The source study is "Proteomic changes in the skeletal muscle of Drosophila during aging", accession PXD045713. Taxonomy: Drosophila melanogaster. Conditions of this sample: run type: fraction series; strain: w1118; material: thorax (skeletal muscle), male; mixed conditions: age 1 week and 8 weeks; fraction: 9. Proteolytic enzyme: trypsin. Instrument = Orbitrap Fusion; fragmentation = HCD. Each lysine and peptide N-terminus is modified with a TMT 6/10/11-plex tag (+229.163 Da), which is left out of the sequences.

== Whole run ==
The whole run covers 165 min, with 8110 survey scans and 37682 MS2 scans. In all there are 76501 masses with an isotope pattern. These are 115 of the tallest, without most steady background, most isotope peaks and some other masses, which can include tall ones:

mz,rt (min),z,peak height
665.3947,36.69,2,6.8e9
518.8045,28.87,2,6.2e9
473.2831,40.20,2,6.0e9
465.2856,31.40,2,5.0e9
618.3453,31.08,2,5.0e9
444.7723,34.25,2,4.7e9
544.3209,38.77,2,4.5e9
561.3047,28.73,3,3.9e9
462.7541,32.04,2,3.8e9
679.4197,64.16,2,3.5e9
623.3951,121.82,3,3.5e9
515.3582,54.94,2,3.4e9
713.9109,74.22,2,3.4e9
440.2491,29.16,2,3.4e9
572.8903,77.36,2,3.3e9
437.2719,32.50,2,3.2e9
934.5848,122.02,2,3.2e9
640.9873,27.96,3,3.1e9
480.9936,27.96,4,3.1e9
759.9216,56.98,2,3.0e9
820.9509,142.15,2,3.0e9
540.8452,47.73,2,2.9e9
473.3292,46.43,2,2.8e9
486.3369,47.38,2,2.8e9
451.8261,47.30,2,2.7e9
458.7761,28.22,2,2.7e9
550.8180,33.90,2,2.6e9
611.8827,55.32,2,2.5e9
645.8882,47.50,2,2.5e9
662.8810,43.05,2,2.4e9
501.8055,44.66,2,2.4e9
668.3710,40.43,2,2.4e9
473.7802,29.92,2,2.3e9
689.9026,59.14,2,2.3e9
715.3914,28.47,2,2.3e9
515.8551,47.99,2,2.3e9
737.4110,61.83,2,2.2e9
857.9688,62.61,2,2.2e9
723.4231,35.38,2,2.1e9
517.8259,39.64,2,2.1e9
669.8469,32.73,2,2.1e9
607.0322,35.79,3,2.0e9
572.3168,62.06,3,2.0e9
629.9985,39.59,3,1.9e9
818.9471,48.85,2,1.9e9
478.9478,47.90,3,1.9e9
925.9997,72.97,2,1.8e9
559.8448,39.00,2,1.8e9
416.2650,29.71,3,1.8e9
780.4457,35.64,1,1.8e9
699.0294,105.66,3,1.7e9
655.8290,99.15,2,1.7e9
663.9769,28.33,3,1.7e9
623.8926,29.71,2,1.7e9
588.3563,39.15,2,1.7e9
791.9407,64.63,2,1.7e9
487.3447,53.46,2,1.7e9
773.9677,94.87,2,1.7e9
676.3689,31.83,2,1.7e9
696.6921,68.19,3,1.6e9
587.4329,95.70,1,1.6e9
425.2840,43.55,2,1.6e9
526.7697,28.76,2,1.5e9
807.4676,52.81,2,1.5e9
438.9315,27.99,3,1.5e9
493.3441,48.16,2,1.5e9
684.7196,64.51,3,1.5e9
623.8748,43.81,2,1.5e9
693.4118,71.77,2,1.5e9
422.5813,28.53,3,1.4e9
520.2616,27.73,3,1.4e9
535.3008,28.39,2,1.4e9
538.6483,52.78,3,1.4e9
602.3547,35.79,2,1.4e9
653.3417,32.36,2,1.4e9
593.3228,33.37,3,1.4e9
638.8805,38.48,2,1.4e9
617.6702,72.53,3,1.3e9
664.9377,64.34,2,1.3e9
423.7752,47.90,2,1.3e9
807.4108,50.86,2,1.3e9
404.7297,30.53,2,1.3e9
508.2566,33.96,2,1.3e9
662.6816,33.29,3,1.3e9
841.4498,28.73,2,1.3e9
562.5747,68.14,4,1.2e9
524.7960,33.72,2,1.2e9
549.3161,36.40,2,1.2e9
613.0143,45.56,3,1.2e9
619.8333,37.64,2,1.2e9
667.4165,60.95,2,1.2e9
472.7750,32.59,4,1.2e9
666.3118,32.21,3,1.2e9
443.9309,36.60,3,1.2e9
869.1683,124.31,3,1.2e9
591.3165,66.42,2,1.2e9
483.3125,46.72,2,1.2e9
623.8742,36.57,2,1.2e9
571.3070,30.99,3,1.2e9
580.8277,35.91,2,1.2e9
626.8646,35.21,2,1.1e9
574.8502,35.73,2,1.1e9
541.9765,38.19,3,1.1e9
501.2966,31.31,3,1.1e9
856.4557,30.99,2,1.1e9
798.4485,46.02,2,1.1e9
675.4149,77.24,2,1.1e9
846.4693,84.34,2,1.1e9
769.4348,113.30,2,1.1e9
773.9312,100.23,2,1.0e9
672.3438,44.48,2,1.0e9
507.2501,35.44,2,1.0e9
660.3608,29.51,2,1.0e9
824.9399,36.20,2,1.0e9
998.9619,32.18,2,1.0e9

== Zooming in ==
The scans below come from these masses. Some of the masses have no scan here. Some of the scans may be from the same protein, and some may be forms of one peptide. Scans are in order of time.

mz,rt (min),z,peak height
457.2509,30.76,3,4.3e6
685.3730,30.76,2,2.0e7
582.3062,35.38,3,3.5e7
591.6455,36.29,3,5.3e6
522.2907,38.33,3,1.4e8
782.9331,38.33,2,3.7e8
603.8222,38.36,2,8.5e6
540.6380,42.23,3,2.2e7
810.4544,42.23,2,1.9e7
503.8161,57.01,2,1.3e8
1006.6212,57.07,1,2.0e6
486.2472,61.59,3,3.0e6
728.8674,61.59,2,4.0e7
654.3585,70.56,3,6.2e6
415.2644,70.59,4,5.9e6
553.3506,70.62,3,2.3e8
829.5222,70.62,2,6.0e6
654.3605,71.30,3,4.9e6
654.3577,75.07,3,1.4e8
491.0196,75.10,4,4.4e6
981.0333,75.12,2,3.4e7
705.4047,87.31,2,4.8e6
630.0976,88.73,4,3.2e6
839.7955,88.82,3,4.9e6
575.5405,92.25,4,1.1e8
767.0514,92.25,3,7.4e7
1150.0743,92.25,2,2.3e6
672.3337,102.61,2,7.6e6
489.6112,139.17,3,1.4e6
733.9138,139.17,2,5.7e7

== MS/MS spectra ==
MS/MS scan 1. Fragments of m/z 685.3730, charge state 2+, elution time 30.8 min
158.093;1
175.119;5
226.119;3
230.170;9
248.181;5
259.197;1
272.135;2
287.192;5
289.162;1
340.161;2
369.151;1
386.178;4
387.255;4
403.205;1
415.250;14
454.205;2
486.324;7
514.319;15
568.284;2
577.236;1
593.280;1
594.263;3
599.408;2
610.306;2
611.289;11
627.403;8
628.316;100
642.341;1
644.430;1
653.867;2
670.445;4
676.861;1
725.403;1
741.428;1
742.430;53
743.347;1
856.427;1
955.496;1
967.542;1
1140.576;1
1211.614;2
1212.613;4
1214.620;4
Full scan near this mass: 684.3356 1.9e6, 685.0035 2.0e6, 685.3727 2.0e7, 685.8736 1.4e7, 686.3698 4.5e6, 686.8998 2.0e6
Peaks accounted for: 175.119 is y1; 289.162 is y2; 403.205 is y3; 628.316 is y5; 743.347 is y6; 856.427 is y7; 955.496 is y8; 287.192 is b1; 415.250 is b2; 514.319 is b3; 627.403 is b4; 742.430 is b5; 967.542 is b7; 158.093 is y1-NH3; 272.135 is y2-NH3; 386.178 is y3-NH3; 611.289 is y5-NH3; 725.403 is b5-NH3; 259.197 is a1; 387.255 is a2; 486.324 is a3; 599.408 is a4; 676.861 is precursor-NH3++; 226.119 is int(PQ); 340.161 is int(PQN); 454.205 is int(PQNN); 230.170 is whole tag
Best hit: GQVIDPQNNR [almost certain]

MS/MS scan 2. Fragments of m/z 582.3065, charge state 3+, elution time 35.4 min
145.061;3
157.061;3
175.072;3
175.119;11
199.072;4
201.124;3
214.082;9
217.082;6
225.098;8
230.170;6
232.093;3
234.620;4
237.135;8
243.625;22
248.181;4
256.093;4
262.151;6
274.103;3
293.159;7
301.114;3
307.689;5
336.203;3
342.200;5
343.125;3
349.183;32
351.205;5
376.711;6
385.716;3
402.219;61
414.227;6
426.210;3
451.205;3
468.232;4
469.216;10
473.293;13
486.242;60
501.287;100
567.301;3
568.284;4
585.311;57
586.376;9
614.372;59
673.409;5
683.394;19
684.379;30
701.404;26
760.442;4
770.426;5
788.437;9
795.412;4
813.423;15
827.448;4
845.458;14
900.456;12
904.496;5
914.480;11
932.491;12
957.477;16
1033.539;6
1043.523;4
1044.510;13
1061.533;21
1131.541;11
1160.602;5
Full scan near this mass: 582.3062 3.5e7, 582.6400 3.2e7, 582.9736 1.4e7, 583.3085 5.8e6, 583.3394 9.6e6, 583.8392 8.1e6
Peaks accounted for: 175.119 is y1; 262.151 is y2; 349.183 is y3; 486.242 is y4; 243.625 is y4++; 585.311 is y5; 293.159 is y5++; 684.379 is y6; 813.423 is y7; 900.456 is y8; 957.477 is y9; 1044.510 is y10; 1131.541 is y11; 402.219 is b2; 501.287 is b3; 614.372 is b4; 701.404 is b5; 788.437 is b6; 845.458 is b7; 932.491 is b8; 1061.533 is b9; 1160.602 is b10; 468.232 is y4-H2O; 469.216 is y4-NH3; 234.620 is y4-H2O++; 567.301 is y5-H2O; 568.284 is y5-NH3; 795.412 is y7-H2O; 683.394 is b5-H2O; 770.426 is b6-H2O; 827.448 is b7-H2O; 914.480 is b8-H2O; 1043.523 is b9-H2O; 473.293 is a3; 586.376 is a4; 673.409 is a5; 760.442 is a6; 904.496 is a8; 1033.539 is a9; 145.061 is int(SG); 157.061 is int(SS-H2O); 175.072 is int(SS); 199.072 is int(SE-H2O); 201.124 is int(LS); 214.082 is int(SSG-H2O); 217.082 is int(SE); 225.098 is int(HS); 232.093 is int(SSG); 237.135 is int(VH); 256.093 is int(GSE-H2O); 274.103 is int(GSE); 336.203 is int(VVH); 230.170 is whole tag
Best hit: GDVLSSGSEVVHSSR [almost certain]

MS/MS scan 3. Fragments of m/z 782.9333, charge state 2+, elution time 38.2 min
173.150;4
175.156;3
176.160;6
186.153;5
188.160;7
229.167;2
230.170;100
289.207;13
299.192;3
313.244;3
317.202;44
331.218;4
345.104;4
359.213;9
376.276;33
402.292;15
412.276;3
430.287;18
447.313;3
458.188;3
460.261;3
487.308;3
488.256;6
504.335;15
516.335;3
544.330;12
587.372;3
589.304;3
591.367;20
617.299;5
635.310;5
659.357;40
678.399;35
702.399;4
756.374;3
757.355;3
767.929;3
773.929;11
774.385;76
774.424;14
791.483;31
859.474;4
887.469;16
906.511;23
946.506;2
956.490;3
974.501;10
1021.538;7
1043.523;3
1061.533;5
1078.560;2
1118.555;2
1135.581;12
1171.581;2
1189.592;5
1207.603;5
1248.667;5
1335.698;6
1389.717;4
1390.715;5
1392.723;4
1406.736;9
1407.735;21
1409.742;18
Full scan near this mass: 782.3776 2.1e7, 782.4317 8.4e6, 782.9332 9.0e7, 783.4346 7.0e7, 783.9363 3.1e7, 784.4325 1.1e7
Peaks accounted for: 376.276 is y1; 504.335 is y2; 591.367 is y3; 678.399 is y4; 791.483 is y5; 906.511 is y6; 1021.538 is y7; 1135.581 is y8; 1248.667 is y9; 317.202 is b1; 430.287 is b2; 544.330 is b3; 659.357 is b4; 774.385 is b5; 887.469 is b6; 974.501 is b7; 1061.533 is b8; 1189.592 is b9; 487.308 is y2-NH3; 1118.555 is y8-NH3; 412.276 is b2-H2O; 756.374 is b5-H2O; 757.355 is b5-NH3; 956.490 is b7-H2O; 1043.523 is b8-H2O; 1171.581 is b9-H2O; 289.207 is a1; 402.292 is a2; 516.335 is a3; 859.474 is a6; 946.506 is a7; 773.929 is precursor-H2O++; 774.424 is precursor-NH3++; 345.104 is int(NDD); 458.188 is int(INDD); 230.170 is whole tag
Best hit: SINDDISSQK [almost certain]

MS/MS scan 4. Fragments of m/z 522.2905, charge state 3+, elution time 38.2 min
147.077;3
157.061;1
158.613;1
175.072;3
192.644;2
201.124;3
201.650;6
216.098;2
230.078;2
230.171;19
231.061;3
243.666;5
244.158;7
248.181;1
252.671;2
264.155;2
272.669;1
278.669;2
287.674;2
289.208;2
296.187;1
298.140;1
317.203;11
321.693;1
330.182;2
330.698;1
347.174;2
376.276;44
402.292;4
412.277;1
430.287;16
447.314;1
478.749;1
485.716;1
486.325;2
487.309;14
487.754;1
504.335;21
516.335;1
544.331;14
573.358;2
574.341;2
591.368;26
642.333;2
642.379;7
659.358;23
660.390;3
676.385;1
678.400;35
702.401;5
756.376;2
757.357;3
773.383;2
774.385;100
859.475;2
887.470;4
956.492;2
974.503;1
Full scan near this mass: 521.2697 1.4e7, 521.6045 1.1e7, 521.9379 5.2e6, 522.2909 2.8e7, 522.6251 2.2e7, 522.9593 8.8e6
Same neutral mass as scan 3, in a different charge state and at about the same time. Shared peaks include that scan's b4, b5, b6, b7, y1, y2, y3 and y4.
Peaks accounted for: 376.276 is y1; 504.335 is y2; 252.671 is y2++; 591.368 is y3; 296.187 is y3++; 678.400 is y4; 317.203 is b1; 430.287 is b2; 544.331 is b3; 659.358 is b4; 774.385 is b5; 887.470 is b6; 974.503 is b7; 486.325 is y2-H2O; 487.309 is y2-NH3; 244.158 is y2-NH3++; 573.358 is y3-H2O; 574.341 is y3-NH3; 287.674 is y3-NH3++; 660.390 is y4-H2O; 330.698 is y4-H2O++; 412.277 is b2-H2O; 642.333 is b4-NH3; 756.376 is b5-H2O; 757.357 is b5-NH3; 956.492 is b7-H2O; 289.208 is a1; 402.292 is a2; 516.335 is a3; 859.475 is a6; 147.077 is int(SS-CO); 157.061 is int(SS-H2O); 175.072 is int(SS); 201.124 is int(IS); 216.098 is int(SQ); 230.078 is int(ND); 231.061 is int(DD); 230.171 is whole tag
Best hit: SINDDISSQK [almost certain]

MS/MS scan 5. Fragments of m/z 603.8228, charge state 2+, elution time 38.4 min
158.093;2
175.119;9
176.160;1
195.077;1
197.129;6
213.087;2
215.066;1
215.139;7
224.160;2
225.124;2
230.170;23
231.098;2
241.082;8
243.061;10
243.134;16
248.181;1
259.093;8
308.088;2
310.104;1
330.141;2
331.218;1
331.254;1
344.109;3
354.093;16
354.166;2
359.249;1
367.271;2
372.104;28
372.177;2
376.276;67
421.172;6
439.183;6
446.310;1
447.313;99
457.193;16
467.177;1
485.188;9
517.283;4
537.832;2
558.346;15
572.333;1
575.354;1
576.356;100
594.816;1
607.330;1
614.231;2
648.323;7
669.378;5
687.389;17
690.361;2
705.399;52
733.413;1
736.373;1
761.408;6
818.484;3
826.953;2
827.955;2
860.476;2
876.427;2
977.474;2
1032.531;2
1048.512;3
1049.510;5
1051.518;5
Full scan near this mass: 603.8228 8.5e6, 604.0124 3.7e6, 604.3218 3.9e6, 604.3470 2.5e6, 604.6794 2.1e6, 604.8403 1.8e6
Peaks accounted for: 175.119 is y1; 690.361 is y6; 876.427 is y8; 331.218 is b1; 517.283 is b3; 648.323 is b4; 761.408 is b5; 860.476 is b6; 1032.531 is b8; 158.093 is y1-NH3; 330.141 is y3-NH3; 733.413 is a5; 594.816 is precursor-H2O++; 230.170 is whole tag
Best hit: TGEMLVGDR [highly likely]

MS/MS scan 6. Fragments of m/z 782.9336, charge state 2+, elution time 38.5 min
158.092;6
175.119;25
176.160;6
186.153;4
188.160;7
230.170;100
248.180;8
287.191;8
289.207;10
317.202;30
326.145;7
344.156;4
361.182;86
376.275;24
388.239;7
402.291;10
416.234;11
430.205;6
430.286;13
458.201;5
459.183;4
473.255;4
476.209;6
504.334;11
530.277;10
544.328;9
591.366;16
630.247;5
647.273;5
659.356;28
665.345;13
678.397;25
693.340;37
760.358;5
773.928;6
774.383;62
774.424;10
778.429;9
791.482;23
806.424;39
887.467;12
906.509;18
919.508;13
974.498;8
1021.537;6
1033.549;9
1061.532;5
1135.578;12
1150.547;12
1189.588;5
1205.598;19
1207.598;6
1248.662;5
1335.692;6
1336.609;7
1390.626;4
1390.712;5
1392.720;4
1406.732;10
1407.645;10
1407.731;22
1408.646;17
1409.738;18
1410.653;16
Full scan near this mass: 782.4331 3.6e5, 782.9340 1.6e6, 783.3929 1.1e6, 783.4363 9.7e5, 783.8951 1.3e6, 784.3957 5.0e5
The same precursor as scan 3 and at about the same time. Shared peaks include scan 3's y2, y3, y4, y5, y6, y7, y8 and y9.
Peaks accounted for: 376.275 is y1; 504.334 is y2; 591.366 is y3; 678.397 is y4; 791.482 is y5; 906.509 is y6; 1021.537 is y7; 1135.578 is y8; 1248.662 is y9; 317.202 is b1; 430.286 is b2; 544.328 is b3; 659.356 is b4; 774.383 is b5; 887.467 is b6; 974.498 is b7; 1061.532 is b8; 1189.588 is b9; 289.207 is a1; 402.291 is a2; 773.928 is precursor-H2O++; 774.424 is precursor-NH3++; 230.170 is whole tag
Best hit: SINDDISSQK [almost certain]

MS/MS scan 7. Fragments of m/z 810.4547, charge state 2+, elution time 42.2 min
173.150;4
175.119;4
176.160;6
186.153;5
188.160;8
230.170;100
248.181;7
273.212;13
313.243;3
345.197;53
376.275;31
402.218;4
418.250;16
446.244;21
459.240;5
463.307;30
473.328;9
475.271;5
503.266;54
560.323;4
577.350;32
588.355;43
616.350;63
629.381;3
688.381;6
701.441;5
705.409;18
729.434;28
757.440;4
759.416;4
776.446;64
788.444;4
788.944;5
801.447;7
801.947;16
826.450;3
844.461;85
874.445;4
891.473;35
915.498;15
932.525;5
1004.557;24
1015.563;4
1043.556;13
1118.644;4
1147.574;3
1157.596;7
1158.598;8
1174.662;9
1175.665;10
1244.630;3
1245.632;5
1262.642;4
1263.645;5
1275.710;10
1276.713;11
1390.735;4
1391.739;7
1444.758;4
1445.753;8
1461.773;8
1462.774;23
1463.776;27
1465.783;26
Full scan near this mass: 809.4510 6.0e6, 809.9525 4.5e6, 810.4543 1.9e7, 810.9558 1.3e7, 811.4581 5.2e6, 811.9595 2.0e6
Peaks accounted for: 376.275 is y1; 463.307 is y2; 577.350 is y3; 705.409 is y4; 776.446 is y5; 891.473 is y6; 1004.557 is y7; 1174.662 is y9; 1275.710 is y10; 345.197 is b1; 446.244 is b2; 503.266 is b3; 616.350 is b4; 729.434 is b5; 844.461 is b6; 915.498 is b7; 1043.556 is b8; 1157.596 is b9; 1244.630 is b10; 560.323 is y3-NH3; 688.381 is y4-NH3; 759.416 is y5-NH3; 874.445 is y6-NH3; 826.450 is b6-H2O; 418.250 is a2; 475.271 is a3; 588.355 is a4; 701.441 is a5; 1015.563 is a8; 801.447 is precursor-H2O++; 801.947 is precursor-NH3++; 230.170 is whole tag; 1158.598 is b9 isotope; 1175.665 is y9 isotope; 1245.632 is b10 isotope; 1276.713 is y10 isotope
Best hit: DTGIIDAQNSK [almost certain]

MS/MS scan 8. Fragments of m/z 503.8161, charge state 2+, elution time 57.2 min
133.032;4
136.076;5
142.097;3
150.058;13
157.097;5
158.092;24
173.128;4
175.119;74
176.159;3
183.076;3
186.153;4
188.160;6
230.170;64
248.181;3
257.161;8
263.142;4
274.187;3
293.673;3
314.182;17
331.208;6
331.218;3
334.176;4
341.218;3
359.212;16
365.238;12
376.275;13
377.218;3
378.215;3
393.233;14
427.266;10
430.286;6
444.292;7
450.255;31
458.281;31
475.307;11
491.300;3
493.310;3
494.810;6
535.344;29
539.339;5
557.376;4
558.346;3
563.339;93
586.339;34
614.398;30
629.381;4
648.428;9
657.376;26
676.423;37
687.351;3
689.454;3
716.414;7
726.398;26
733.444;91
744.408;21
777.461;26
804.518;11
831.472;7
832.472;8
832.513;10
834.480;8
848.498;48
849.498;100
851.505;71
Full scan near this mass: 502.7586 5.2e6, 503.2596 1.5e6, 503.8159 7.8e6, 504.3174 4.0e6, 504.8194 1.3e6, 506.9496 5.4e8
Peaks accounted for: 175.119 is y1; 274.187 is y2; 331.208 is y3; 444.292 is y4; 557.376 is y5; 614.398 is y6; 393.233 is b1; 450.255 is b2; 563.339 is b3; 676.423 is b4; 733.444 is b5; 832.513 is b6; 158.092 is y1-NH3; 257.161 is y2-NH3; 314.182 is y3-NH3; 427.266 is y4-NH3; 365.238 is a1; 535.344 is a3; 648.428 is a4; 804.518 is a6; 494.810 is precursor-H2O++; 157.097 is int(GV); 341.218 is int(GLIG); 136.076 is Y immonium; 230.170 is whole tag
Best hit: YGLIGVR [almost certain]

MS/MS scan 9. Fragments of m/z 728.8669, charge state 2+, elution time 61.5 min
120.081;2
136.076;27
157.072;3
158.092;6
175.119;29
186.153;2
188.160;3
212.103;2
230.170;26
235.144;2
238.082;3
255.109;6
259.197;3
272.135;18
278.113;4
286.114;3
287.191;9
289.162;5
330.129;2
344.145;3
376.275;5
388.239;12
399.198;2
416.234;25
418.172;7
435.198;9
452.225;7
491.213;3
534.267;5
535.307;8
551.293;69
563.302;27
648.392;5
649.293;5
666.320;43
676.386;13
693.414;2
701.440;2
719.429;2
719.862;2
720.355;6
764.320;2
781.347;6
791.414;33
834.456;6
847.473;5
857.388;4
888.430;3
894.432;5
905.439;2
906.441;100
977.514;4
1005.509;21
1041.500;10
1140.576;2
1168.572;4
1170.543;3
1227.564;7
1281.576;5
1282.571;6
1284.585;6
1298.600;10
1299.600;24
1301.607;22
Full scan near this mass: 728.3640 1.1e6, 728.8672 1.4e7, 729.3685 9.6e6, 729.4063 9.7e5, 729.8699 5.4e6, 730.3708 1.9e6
Peaks accounted for: 175.119 is y1; 289.162 is y2; 452.225 is y3; 551.293 is y4; 666.320 is y5; 781.347 is y6; 894.432 is y7; 1041.500 is y8; 1170.543 is y9; 287.191 is b1; 416.234 is b2; 563.302 is b3; 676.386 is b4; 791.414 is b5; 906.441 is b6; 1005.509 is b7; 1168.572 is b8; 158.092 is y1-NH3; 272.135 is y2-NH3; 435.198 is y3-NH3; 534.267 is y4-NH3; 649.293 is y5-NH3; 764.320 is y6-NH3; 888.430 is b6-H2O; 259.197 is a1; 388.239 is a2; 535.307 is a3; 648.392 is a4; 977.514 is a7; 1140.576 is a8; 719.862 is precursor-H2O++; 720.355 is precursor-NH3++; 278.113 is int(YN); 330.129 is int(DDV); 344.145 is int(LDD); 491.213 is int(FLDD); 120.081 is F immonium; 136.076 is Y immonium; 230.170 is whole tag
Best hit: GEFLDDVYNR [almost certain]

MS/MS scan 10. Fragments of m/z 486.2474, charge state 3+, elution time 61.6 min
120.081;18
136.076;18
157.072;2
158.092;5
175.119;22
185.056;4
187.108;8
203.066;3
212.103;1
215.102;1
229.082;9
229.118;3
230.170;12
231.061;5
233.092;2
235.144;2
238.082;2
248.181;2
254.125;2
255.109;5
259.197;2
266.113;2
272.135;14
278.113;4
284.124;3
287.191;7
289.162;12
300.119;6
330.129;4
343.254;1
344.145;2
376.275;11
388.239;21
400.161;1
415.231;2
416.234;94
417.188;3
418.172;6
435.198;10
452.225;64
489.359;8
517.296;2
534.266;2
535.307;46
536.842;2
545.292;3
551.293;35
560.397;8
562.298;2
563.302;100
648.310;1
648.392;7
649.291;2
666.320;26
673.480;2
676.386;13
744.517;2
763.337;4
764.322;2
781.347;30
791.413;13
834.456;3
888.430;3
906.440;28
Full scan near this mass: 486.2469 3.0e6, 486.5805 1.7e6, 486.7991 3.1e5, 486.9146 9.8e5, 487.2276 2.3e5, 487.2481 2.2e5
Same neutral mass as scan 9, at another charge and at about the same time. Shared peaks include that scan's b5, b6, y1, y2, y3, y4, y5 and y6.
Peaks accounted for: 175.119 is y1; 289.162 is y2; 452.225 is y3; 551.293 is y4; 666.320 is y5; 781.347 is y6; 287.191 is b1; 416.234 is b2; 563.302 is b3; 676.386 is b4; 791.413 is b5; 906.440 is b6; 158.092 is y1-NH3; 272.135 is y2-NH3; 435.198 is y3-NH3; 534.266 is y4-NH3; 648.310 is y5-H2O; 649.291 is y5-NH3; 763.337 is y6-H2O; 764.322 is y6-NH3; 545.292 is b3-H2O; 888.430 is b6-H2O; 259.197 is a1; 388.239 is a2; 535.307 is a3; 648.392 is a4; 187.108 is int(DV-CO); 203.066 is int(DD-CO); 215.102 is int(DV); 229.118 is int(LD); 231.061 is int(DD); 278.113 is int(YN); 330.129 is int(DDV); 344.145 is int(LDD); 120.081 is F immonium; 136.076 is Y immonium; 230.170 is whole tag
Best hit: GEFLDDVYNR [almost certain]

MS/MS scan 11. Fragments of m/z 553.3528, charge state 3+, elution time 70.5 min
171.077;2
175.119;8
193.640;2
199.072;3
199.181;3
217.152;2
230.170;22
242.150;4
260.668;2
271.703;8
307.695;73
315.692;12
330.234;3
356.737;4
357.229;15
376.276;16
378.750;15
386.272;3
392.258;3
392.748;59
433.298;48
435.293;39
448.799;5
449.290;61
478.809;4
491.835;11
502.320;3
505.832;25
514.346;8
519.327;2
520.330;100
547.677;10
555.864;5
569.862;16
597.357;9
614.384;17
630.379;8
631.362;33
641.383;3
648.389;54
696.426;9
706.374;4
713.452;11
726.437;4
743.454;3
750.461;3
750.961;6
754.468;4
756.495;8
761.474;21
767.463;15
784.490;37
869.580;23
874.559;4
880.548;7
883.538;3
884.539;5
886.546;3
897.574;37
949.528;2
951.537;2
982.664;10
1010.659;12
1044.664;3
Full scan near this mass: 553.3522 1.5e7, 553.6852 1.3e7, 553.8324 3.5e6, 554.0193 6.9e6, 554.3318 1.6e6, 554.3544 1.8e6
Peaks accounted for: 376.276 is y1; 433.298 is y2; 217.152 is y2++; 520.330 is y3; 260.668 is y3++; 648.389 is y4; 761.474 is y5; 874.559 is y6; 1044.664 is y8; 386.272 is b1; 193.640 is b1++; 614.384 is b3; 307.695 is b3++; 713.452 is b4; 357.229 is b4++; 784.490 is b5; 392.748 is b5++; 897.574 is b6; 449.290 is b6++; 1010.659 is b7; 505.832 is b7++; 569.862 is b8++; 502.320 is y3-H2O; 630.379 is y4-H2O; 631.362 is y4-NH3; 315.692 is y4-H2O++; 597.357 is b3-NH3; 696.426 is b4-NH3; 767.463 is b5-NH3; 880.548 is b6-NH3; 756.495 is a5; 869.580 is a6; 982.664 is a7; 547.677 is precursor-NH3+++; 242.150 is int(LQ); 230.170 is whole tag
Best hit: RLDVALLQSGK [almost certain]

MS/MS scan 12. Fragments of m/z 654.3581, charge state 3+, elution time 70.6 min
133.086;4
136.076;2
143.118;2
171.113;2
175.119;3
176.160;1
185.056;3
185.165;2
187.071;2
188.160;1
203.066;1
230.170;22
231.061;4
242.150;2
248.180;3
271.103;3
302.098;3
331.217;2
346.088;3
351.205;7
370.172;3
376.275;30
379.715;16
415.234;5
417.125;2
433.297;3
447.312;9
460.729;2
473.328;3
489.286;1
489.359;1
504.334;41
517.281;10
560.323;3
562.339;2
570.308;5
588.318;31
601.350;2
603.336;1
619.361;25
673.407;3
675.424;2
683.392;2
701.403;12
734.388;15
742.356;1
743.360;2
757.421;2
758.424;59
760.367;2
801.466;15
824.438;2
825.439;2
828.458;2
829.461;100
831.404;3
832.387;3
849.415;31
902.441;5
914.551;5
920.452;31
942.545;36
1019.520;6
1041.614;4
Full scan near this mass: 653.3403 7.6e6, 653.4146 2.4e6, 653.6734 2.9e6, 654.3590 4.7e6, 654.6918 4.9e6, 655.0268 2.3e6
Peaks accounted for: 376.275 is y1; 447.312 is y2; 504.334 is y3; 619.361 is y4; 734.388 is y5; 849.415 is y6; 920.452 is y7; 460.729 is y7++; 1019.520 is y8; 331.217 is b1; 517.281 is b3; 588.318 is b4; 701.403 is b5; 758.424 is b6; 829.461 is b7; 942.545 is b8; 1041.614 is b9; 601.350 is y4-H2O; 831.404 is y6-H2O; 832.387 is y6-NH3; 902.441 is y7-H2O; 570.308 is b4-H2O; 683.392 is b5-H2O; 489.286 is a3; 560.323 is a4; 673.407 is a5; 801.466 is a7; 914.551 is a8; 143.118 is int(LG-CO); 171.113 is int(LG); 187.071 is int(GE); 203.066 is int(DD-CO); 231.061 is int(DD); 242.150 is int(ALG); 302.098 is int(ADD); 346.088 is int(DDD); 417.125 is int(ADDD); 230.170 is whole tag
Best hit: TGEALGALVADDDGAK [almost certain]

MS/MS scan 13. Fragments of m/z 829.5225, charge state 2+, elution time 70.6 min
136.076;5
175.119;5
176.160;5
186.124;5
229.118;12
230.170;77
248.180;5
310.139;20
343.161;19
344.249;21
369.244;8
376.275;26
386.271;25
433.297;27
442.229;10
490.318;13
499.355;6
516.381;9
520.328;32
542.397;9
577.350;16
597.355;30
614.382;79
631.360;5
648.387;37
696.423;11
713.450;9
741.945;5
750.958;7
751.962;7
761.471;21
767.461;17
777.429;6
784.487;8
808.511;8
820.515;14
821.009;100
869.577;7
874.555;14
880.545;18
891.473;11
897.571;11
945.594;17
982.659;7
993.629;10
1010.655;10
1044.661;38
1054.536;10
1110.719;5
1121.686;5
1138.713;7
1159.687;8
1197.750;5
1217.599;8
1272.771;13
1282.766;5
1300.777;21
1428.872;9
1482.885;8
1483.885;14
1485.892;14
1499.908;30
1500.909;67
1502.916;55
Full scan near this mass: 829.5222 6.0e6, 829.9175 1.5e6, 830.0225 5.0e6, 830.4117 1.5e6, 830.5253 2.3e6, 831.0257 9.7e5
Same neutral mass as scan 11, in a different charge state and at about the same time. Recurring here: that scan's b7, y1, y2, y3, y4, y5, y6 and y8.
Peaks accounted for: 376.275 is y1; 433.297 is y2; 520.328 is y3; 648.387 is y4; 761.471 is y5; 874.555 is y6; 945.594 is y7; 1044.661 is y8; 1159.687 is y9; 1272.771 is y10; 386.271 is b1; 499.355 is b2; 614.382 is b3; 713.450 is b4; 784.487 is b5; 897.571 is b6; 1010.655 is b7; 1138.713 is b8; 1282.766 is b10; 631.360 is y4-NH3; 597.355 is b3-NH3; 696.423 is b4-NH3; 767.461 is b5-NH3; 880.545 is b6-NH3; 993.629 is b7-NH3; 1121.686 is b8-NH3; 869.577 is a6; 982.659 is a7; 1110.719 is a8; 820.515 is precursor-H2O++; 821.009 is precursor-NH3++; 229.118 is int(LD); 230.170 is whole tag
Best hit: RLDVALLQSGK [almost certain]

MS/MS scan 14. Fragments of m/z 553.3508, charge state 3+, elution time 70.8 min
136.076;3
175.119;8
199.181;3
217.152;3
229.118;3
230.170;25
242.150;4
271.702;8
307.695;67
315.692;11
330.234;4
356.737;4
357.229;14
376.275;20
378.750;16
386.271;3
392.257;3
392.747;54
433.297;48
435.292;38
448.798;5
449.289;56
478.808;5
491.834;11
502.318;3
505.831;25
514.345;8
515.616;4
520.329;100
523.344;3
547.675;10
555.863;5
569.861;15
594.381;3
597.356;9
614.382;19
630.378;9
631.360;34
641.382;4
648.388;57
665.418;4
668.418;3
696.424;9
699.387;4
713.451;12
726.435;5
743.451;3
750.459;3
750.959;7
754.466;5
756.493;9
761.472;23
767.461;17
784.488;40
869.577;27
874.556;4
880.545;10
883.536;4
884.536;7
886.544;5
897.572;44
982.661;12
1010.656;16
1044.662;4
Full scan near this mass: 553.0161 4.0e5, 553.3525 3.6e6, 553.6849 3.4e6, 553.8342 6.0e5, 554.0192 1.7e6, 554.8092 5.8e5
The same neutral mass as scan 13, at another charge and at about the same time. Recurring here: that scan's b7, y1, y2, y3, y4, y5, y6 and y8.
Peaks accounted for: 376.275 is y1; 433.297 is y2; 217.152 is y2++; 520.329 is y3; 648.388 is y4; 761.472 is y5; 874.556 is y6; 1044.662 is y8; 386.271 is b1; 614.382 is b3; 307.695 is b3++; 713.451 is b4; 357.229 is b4++; 784.488 is b5; 392.747 is b5++; 897.572 is b6; 449.289 is b6++; 1010.656 is b7; 505.831 is b7++; 569.861 is b8++; 502.318 is y3-H2O; 630.378 is y4-H2O; 631.360 is y4-NH3; 315.692 is y4-H2O++; 597.356 is b3-NH3; 696.424 is b4-NH3; 767.461 is b5-NH3; 880.545 is b6-NH3; 756.493 is a5; 869.577 is a6; 982.661 is a7; 547.675 is precursor-NH3+++; 229.118 is int(LD); 242.150 is int(LQ); 230.170 is whole tag
Best hit: RLDVALLQSGK [almost certain]

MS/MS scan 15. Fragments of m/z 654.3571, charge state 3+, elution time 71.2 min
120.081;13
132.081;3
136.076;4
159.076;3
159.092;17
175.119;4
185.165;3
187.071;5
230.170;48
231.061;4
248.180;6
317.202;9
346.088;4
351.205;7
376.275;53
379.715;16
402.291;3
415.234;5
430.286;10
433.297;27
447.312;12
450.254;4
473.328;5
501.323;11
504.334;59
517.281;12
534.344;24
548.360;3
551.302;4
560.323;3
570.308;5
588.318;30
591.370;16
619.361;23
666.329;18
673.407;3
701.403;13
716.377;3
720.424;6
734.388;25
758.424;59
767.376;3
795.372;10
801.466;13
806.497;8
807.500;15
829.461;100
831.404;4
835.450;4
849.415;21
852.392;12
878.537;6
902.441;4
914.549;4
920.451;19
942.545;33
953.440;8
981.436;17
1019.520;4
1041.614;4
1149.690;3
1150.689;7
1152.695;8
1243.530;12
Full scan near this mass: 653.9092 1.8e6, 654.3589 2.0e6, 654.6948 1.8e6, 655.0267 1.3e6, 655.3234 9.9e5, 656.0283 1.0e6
Same precursor as scan 12. Recurring here: that scan's y1, y2, y3, y4, y5, y6, y7 and y8.
Peaks accounted for: 376.275 is y1; 447.312 is y2; 504.334 is y3; 619.361 is y4; 734.388 is y5; 849.415 is y6; 920.451 is y7; 1019.520 is y8; 517.281 is b3; 588.318 is b4; 701.403 is b5; 758.424 is b6; 829.461 is b7; 942.545 is b8; 1041.614 is b9; 430.286 is y2-NH3; 716.377 is y5-H2O; 831.404 is y6-H2O; 902.441 is y7-H2O; 570.308 is b4-H2O; 560.323 is a4; 673.407 is a5; 801.466 is a7; 914.549 is a8; 159.076 is int(GE-CO); 187.071 is int(GE); 231.061 is int(DD); 346.088 is int(DDD); 230.170 is whole tag
Best hit: TGEALGALVADDDGAK [almost certain]

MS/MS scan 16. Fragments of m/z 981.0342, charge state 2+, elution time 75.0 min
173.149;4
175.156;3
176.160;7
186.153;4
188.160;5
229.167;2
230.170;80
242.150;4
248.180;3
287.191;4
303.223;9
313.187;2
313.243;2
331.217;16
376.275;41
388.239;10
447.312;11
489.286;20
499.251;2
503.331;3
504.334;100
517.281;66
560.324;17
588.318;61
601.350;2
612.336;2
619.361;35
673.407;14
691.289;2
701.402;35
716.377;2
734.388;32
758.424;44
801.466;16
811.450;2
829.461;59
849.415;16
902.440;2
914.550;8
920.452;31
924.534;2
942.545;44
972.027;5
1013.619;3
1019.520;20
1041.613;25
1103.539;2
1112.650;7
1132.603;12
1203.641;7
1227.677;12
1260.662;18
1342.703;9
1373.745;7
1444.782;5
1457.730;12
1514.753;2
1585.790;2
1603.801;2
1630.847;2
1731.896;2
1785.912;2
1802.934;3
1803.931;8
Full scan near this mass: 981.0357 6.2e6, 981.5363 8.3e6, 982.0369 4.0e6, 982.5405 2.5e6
The same neutral mass as scan 12, in a different charge state, but 4 min later. The peaks in common include that scan's y1, y2, y3, y4, y5, y6, y7 and y8.
Peaks accounted for: 376.275 is y1; 447.312 is y2; 504.334 is y3; 619.361 is y4; 734.388 is y5; 849.415 is y6; 920.452 is y7; 1019.520 is y8; 1132.603 is y9; 1203.641 is y10; 1260.662 is y11; 1373.745 is y12; 1444.782 is y13; 1630.847 is y15; 331.217 is b1; 388.239 is b2; 517.281 is b3; 588.318 is b4; 701.402 is b5; 758.424 is b6; 829.461 is b7; 942.545 is b8; 1041.613 is b9; 1112.650 is b10; 1227.677 is b11; 1342.703 is b12; 1457.730 is b13; 1514.753 is b14; 1585.790 is b15; 601.350 is y4-H2O; 716.377 is y5-H2O; 902.440 is y7-H2O; 811.450 is b7-H2O; 924.534 is b8-H2O; 303.223 is a1; 489.286 is a3; 560.324 is a4; 673.407 is a5; 801.466 is a7; 914.550 is a8; 1013.619 is a9; 972.027 is precursor-H2O++; 242.150 is int(ALG); 313.187 is int(ALGA); 230.170 is whole tag
Best hit: TGEALGALVADDDGAK [almost certain]

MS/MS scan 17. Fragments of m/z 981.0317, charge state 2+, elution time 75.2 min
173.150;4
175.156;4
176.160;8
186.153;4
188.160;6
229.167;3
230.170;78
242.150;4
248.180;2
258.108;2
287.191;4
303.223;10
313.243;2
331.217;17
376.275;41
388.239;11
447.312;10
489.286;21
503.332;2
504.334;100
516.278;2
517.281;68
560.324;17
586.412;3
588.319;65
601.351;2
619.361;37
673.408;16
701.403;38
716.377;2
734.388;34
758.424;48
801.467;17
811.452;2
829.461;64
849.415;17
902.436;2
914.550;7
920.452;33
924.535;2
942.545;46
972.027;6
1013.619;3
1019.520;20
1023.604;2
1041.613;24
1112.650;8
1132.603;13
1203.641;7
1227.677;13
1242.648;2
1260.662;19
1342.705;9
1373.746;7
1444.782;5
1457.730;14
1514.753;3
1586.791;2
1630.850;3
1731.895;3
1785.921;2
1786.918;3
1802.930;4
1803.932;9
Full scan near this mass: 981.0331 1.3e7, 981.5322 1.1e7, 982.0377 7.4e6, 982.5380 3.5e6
Same neutral mass as scan 15, in a different charge state, but 4 min later. Recurring here: scan 15's y1, y2, y3, y4, y5, y6, y7 and y8.
Peaks accounted for: 376.275 is y1; 447.312 is y2; 504.334 is y3; 619.361 is y4; 734.388 is y5; 849.415 is y6; 920.452 is y7; 1019.520 is y8; 1132.603 is y9; 1203.641 is y10; 1260.662 is y11; 1373.746 is y12; 1444.782 is y13; 1630.850 is y15; 331.217 is b1; 388.239 is b2; 517.281 is b3; 588.319 is b4; 701.403 is b5; 758.424 is b6; 829.461 is b7; 942.545 is b8; 1041.613 is b9; 1112.650 is b10; 1227.677 is b11; 1342.705 is b12; 1457.730 is b13; 1514.753 is b14; 601.351 is y4-H2O; 716.377 is y5-H2O; 902.436 is y7-H2O; 1242.648 is y11-H2O; 811.452 is b7-H2O; 924.535 is b8-H2O; 1023.604 is b9-H2O; 303.223 is a1; 489.286 is a3; 560.324 is a4; 673.408 is a5; 801.467 is a7; 914.550 is a8; 1013.619 is a9; 972.027 is precursor-H2O++; 242.150 is int(ALG); 258.108 is int(GEA); 230.170 is whole tag
Best hit: TGEALGALVADDDGAK [almost certain]

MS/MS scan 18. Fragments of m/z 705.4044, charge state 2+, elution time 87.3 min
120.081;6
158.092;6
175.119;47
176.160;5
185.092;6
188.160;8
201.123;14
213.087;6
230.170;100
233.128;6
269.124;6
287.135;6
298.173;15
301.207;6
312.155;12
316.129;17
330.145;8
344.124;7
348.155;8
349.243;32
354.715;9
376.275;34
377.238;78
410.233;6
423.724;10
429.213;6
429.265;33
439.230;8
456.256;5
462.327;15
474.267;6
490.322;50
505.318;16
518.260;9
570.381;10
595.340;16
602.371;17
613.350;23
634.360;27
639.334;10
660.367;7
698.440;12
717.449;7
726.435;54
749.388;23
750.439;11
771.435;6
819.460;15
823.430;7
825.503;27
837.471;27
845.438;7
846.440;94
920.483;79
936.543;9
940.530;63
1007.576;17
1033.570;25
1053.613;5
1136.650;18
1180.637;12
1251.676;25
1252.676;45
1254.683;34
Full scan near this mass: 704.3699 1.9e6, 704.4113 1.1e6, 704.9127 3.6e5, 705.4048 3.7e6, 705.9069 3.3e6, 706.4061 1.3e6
Peaks accounted for: 175.119 is y1; 474.267 is y4; 660.367 is y6; 823.430 is y7; 920.483 is y8; 1033.570 is y9; 377.238 is b1; 490.322 is b2; 750.439 is b4; 837.471 is b5; 936.543 is b6; 1007.576 is b7; 158.092 is y1-NH3; 287.135 is y2-NH3; 456.256 is y4-H2O; 819.460 is b5-H2O; 349.243 is a1; 462.327 is a2; 330.145 is int(PYS-H2O); 348.155 is int(PYS); 518.260 is int(PYSVA); 120.081 is F immonium; 230.170 is whole tag
Best hit: FLPYSVAVER [almost certain]

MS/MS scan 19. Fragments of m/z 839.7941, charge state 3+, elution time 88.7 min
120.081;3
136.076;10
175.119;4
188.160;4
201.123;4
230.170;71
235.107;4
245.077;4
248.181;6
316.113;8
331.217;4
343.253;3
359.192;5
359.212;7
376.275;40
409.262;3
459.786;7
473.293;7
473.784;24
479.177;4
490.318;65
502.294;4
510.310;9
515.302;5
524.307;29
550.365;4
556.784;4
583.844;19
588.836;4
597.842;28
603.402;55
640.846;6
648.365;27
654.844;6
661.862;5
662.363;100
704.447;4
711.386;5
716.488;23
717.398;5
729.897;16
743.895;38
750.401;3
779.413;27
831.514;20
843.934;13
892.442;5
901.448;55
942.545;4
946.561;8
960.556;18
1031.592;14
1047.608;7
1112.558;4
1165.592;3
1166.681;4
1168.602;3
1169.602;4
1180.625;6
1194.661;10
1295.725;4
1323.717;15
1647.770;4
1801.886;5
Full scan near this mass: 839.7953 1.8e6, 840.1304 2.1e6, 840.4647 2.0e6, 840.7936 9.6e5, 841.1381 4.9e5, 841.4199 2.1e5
Peaks accounted for: 376.275 is y1; 490.318 is y2; 603.402 is y3; 716.488 is y4; 831.514 is y5; 960.556 is y6; 1031.592 is y7; 359.212 is b1; 409.262 is b3++; 946.561 is b4; 473.784 is b4++; 1047.608 is b5; 524.307 is b5++; 597.842 is b6++; 1323.717 is b7; 662.363 is b7++; 743.895 is b8++; 779.413 is b9++; 843.934 is b10++; 1801.886 is b11; 901.448 is b11++; 473.293 is y2-NH3; 942.545 is y6-H2O; 515.302 is b5-H2O++; 588.836 is b6-H2O++; 892.442 is b11-H2O++; 331.217 is a1; 1295.725 is a7; 235.107 is int(YA); 245.077 is int(ED); 316.113 is int(AED); 479.177 is int(YAED); 120.081 is F immonium; 136.076 is Y immonium; 230.170 is whole tag
Best hit: EKTETFEYAEDIINK [highly likely]

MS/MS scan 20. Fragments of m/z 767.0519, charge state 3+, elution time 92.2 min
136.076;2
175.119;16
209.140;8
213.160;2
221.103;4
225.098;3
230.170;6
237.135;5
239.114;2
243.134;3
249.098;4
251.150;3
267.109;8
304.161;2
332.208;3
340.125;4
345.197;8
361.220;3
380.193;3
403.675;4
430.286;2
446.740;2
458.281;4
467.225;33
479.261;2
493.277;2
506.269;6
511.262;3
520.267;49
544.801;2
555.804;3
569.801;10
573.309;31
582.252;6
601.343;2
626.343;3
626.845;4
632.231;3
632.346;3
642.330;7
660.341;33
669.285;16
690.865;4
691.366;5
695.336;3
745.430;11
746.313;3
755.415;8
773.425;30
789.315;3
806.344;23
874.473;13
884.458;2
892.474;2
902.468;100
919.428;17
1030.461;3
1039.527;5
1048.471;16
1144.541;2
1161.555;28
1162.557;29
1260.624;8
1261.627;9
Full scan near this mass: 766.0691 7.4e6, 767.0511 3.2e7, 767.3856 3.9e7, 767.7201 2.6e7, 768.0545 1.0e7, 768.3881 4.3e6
Peaks accounted for: 175.119 is y1; 304.161 is y2; 467.225 is y3; 582.252 is y4; 669.285 is y5; 806.344 is y6; 403.675 is y6++; 919.428 is y7; 1048.471 is y8; 1161.555 is y9; 1260.624 is y10; 345.197 is b1; 458.281 is b2; 573.309 is b3; 660.341 is b4; 773.425 is b5; 902.468 is b6; 1039.527 is b7; 520.267 is b7++; 569.801 is b8++; 626.343 is b9++; 690.865 is b10++; 789.315 is y6-NH3; 1030.461 is y8-H2O; 642.330 is b4-H2O; 755.415 is b5-H2O; 884.458 is b6-H2O; 511.262 is b7-H2O++; 430.286 is a2; 632.346 is a4; 745.430 is a5; 874.473 is a6; 209.140 is int(HV-CO); 213.160 is int(VL); 225.098 is int(HS); 237.135 is int(HV); 239.114 is int(EH-CO); 243.134 is int(LE); 249.098 is int(EH-H2O); 251.150 is int(IH); 267.109 is int(EH); 340.125 is int(HSD); 380.193 is int(LEH); 479.261 is int(LEHV); 493.277 is int(LEIH); 136.076 is Y immonium; 230.170 is whole tag; 626.845 is b9++ isotope; 691.366 is b10++ isotope; 1162.557 is y9 isotope; 1261.627 is y10 isotope
Best hit: DLDSLEHVLEIHSDYER [almost certain]

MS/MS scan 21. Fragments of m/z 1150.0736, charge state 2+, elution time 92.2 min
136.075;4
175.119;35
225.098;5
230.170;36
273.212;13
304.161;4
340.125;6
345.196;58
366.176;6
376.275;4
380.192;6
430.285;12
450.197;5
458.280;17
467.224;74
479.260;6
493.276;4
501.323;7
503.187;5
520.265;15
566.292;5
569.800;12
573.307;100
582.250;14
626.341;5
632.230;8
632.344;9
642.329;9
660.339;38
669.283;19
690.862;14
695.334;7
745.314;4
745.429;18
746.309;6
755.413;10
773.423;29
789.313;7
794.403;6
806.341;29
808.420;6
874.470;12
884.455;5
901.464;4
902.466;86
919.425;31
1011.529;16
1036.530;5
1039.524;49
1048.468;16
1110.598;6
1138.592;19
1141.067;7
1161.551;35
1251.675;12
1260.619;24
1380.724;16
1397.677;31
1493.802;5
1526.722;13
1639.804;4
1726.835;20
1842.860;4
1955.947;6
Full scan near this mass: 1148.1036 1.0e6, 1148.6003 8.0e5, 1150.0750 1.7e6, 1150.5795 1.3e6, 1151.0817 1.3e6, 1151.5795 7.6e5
The same neutral mass as scan 20, in a different charge state and at about the same time. The peaks in common include that scan's y3, y4, y5, y6, y7, y8, y9 and y10.
Peaks accounted for: 175.119 is y1; 304.161 is y2; 467.224 is y3; 582.250 is y4; 669.283 is y5; 806.341 is y6; 919.425 is y7; 1048.468 is y8; 1161.551 is y9; 1260.619 is y10; 1397.677 is y11; 1526.722 is y12; 1639.804 is y13; 1726.835 is y14; 345.196 is b1; 458.280 is b2; 573.307 is b3; 660.339 is b4; 773.423 is b5; 902.466 is b6; 1039.524 is b7; 1138.592 is b8; 569.800 is b8++; 1251.675 is b9; 626.341 is b9++; 1380.724 is b10; 690.862 is b10++; 1493.802 is b11; 450.197 is y3-NH3; 789.313 is y6-NH3; 642.329 is b4-H2O; 755.413 is b5-H2O; 884.455 is b6-H2O; 430.285 is a2; 632.344 is a4; 745.429 is a5; 874.470 is a6; 1011.529 is a7; 1110.598 is a8; 1141.067 is precursor-H2O++; 225.098 is int(HS); 340.125 is int(HSD); 366.176 is int(EHV); 380.192 is int(LEH); 479.260 is int(LEHV); 493.276 is int(LEIH); 503.187 is int(HSDY); 136.075 is Y immonium; 230.170 is whole tag
Best hit: DLDSLEHVLEIHSDYER [almost certain]

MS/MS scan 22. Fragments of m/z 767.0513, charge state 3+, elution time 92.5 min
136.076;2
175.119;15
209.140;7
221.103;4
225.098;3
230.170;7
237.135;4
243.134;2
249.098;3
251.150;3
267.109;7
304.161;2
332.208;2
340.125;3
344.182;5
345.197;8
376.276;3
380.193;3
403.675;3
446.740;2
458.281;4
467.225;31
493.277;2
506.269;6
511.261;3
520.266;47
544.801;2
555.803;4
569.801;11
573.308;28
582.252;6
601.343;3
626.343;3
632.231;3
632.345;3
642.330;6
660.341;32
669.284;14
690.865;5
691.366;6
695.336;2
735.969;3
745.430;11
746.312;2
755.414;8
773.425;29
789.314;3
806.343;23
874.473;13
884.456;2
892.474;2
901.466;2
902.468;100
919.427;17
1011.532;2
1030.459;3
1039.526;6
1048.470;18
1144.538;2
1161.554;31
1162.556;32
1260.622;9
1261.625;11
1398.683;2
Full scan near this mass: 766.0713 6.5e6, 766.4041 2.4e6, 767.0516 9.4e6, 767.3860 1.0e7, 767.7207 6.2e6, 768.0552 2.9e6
The same neutral mass as scan 21, in a different charge state and at about the same time. Recurring here: that scan's y3, y4, y5, y6, y7, y8, y9 and y10.
Peaks accounted for: 175.119 is y1; 304.161 is y2; 467.225 is y3; 582.252 is y4; 669.284 is y5; 806.343 is y6; 403.675 is y6++; 919.427 is y7; 1048.470 is y8; 1161.554 is y9; 1260.622 is y10; 345.197 is b1; 458.281 is b2; 573.308 is b3; 660.341 is b4; 773.425 is b5; 902.468 is b6; 1039.526 is b7; 520.266 is b7++; 569.801 is b8++; 626.343 is b9++; 690.865 is b10++; 789.314 is y6-NH3; 1030.459 is y8-H2O; 642.330 is b4-H2O; 755.414 is b5-H2O; 884.456 is b6-H2O; 511.261 is b7-H2O++; 632.345 is a4; 745.430 is a5; 874.473 is a6; 1011.532 is a7; 209.140 is int(HV-CO); 225.098 is int(HS); 237.135 is int(HV); 243.134 is int(LE); 249.098 is int(EH-H2O); 251.150 is int(IH); 267.109 is int(EH); 340.125 is int(HSD); 380.193 is int(LEH); 493.277 is int(LEIH); 136.076 is Y immonium; 230.170 is whole tag; 691.366 is b10++ isotope; 1162.556 is y9 isotope; 1261.625 is y10 isotope
Best hit: DLDSLEHVLEIHSDYER [almost certain]

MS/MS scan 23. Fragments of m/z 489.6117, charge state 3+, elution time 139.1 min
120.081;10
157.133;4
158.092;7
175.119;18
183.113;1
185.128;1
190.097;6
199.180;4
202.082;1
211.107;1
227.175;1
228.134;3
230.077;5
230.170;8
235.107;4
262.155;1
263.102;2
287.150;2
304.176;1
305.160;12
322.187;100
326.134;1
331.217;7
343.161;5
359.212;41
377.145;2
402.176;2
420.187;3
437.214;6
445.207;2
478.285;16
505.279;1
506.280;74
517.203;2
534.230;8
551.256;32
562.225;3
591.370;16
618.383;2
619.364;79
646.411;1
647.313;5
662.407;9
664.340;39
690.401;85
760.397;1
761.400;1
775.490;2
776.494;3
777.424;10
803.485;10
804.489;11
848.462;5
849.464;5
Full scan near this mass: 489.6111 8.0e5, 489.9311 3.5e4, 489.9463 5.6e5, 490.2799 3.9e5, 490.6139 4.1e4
Peaks accounted for: 175.119 is y1; 322.187 is y2; 437.214 is y3; 551.256 is y4; 664.340 is y5; 777.424 is y6; 848.462 is y7; 359.212 is b1; 506.280 is b2; 619.364 is b3; 690.401 is b4; 803.485 is b5; 158.092 is y1-NH3; 304.176 is y2-H2O; 305.160 is y2-NH3; 420.187 is y3-NH3; 534.230 is y4-NH3; 647.313 is y5-NH3; 760.397 is y6-NH3; 331.217 is a1; 478.285 is a2; 591.370 is a3; 662.407 is a4; 775.490 is a5; 157.133 is int(LA-CO); 185.128 is int(LA); 199.180 is int(IL-CO); 202.082 is int(ND-CO); 227.175 is int(IL); 228.134 is int(LN); 230.077 is int(ND); 235.107 is int(DF-CO); 263.102 is int(DF); 343.161 is int(LND); 377.145 is int(NDF); 120.081 is F immonium; 230.170 is whole tag; 849.464 is y7 isotope
Best hit: EFLAILNDFR [almost certain]

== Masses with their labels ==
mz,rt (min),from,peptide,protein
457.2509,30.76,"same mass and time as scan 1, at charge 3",GQVIDPQNNR,shot
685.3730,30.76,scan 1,GQVIDPQNNR,shot
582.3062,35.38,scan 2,GDVLSSGSEVVHSSR,shot
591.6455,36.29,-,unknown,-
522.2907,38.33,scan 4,SINDDISSQK,shot
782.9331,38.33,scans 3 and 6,SINDDISSQK,shot
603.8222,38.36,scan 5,TGEMLVGDR,shot
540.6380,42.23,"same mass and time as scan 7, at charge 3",DTGIIDAQNSK,shot
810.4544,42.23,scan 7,DTGIIDAQNSK,shot
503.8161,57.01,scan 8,YGLIGVR,shot
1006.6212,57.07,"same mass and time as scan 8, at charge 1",YGLIGVR,shot
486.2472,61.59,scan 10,GEFLDDVYNR,shot
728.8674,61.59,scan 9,GEFLDDVYNR,shot
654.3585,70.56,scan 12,TGEALGALVADDDGAK,shot
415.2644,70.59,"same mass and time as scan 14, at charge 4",RLDVALLQSGK,shot
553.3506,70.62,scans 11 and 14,RLDVALLQSGK,shot
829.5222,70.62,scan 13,RLDVALLQSGK,shot
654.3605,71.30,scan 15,TGEALGALVADDDGAK,shot
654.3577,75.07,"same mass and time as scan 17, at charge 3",TGEALGALVADDDGAK,shot
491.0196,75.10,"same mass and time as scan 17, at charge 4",TGEALGALVADDDGAK,shot
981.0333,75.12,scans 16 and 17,TGEALGALVADDDGAK,shot
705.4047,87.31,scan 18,FLPYSVAVER,shot
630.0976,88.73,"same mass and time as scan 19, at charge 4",EKTETFEYAEDIINK,shot
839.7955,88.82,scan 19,EKTETFEYAEDIINK,shot
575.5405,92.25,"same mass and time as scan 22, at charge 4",DLDSLEHVLEIHSDYER,shot
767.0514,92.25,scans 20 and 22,DLDSLEHVLEIHSDYER,shot
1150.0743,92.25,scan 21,DLDSLEHVLEIHSDYER,shot
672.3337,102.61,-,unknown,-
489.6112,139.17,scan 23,EFLAILNDFR,shot
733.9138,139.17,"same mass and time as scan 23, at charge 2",EFLAILNDFR,shot

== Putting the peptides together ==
- Scans 1, 2, 3, 4, 5, 6, 7, 8, 9, 10, 11, 12, 13, 14, 15, 16, 17, 18, 19, 20, 21, 22 and 23: 13 peptides of Short stop, isoform H (shot, A1Z9J3). These scans cover residues 24-38, 1076-1092, 1525-1533, 2505-2514, 4278-4288, 4667-4676, 5129-5138, 5406-5415, 5669-5675, 6546-6556, 7023-7032, 7151-7166 and 8131-8145 of its 8805 residues.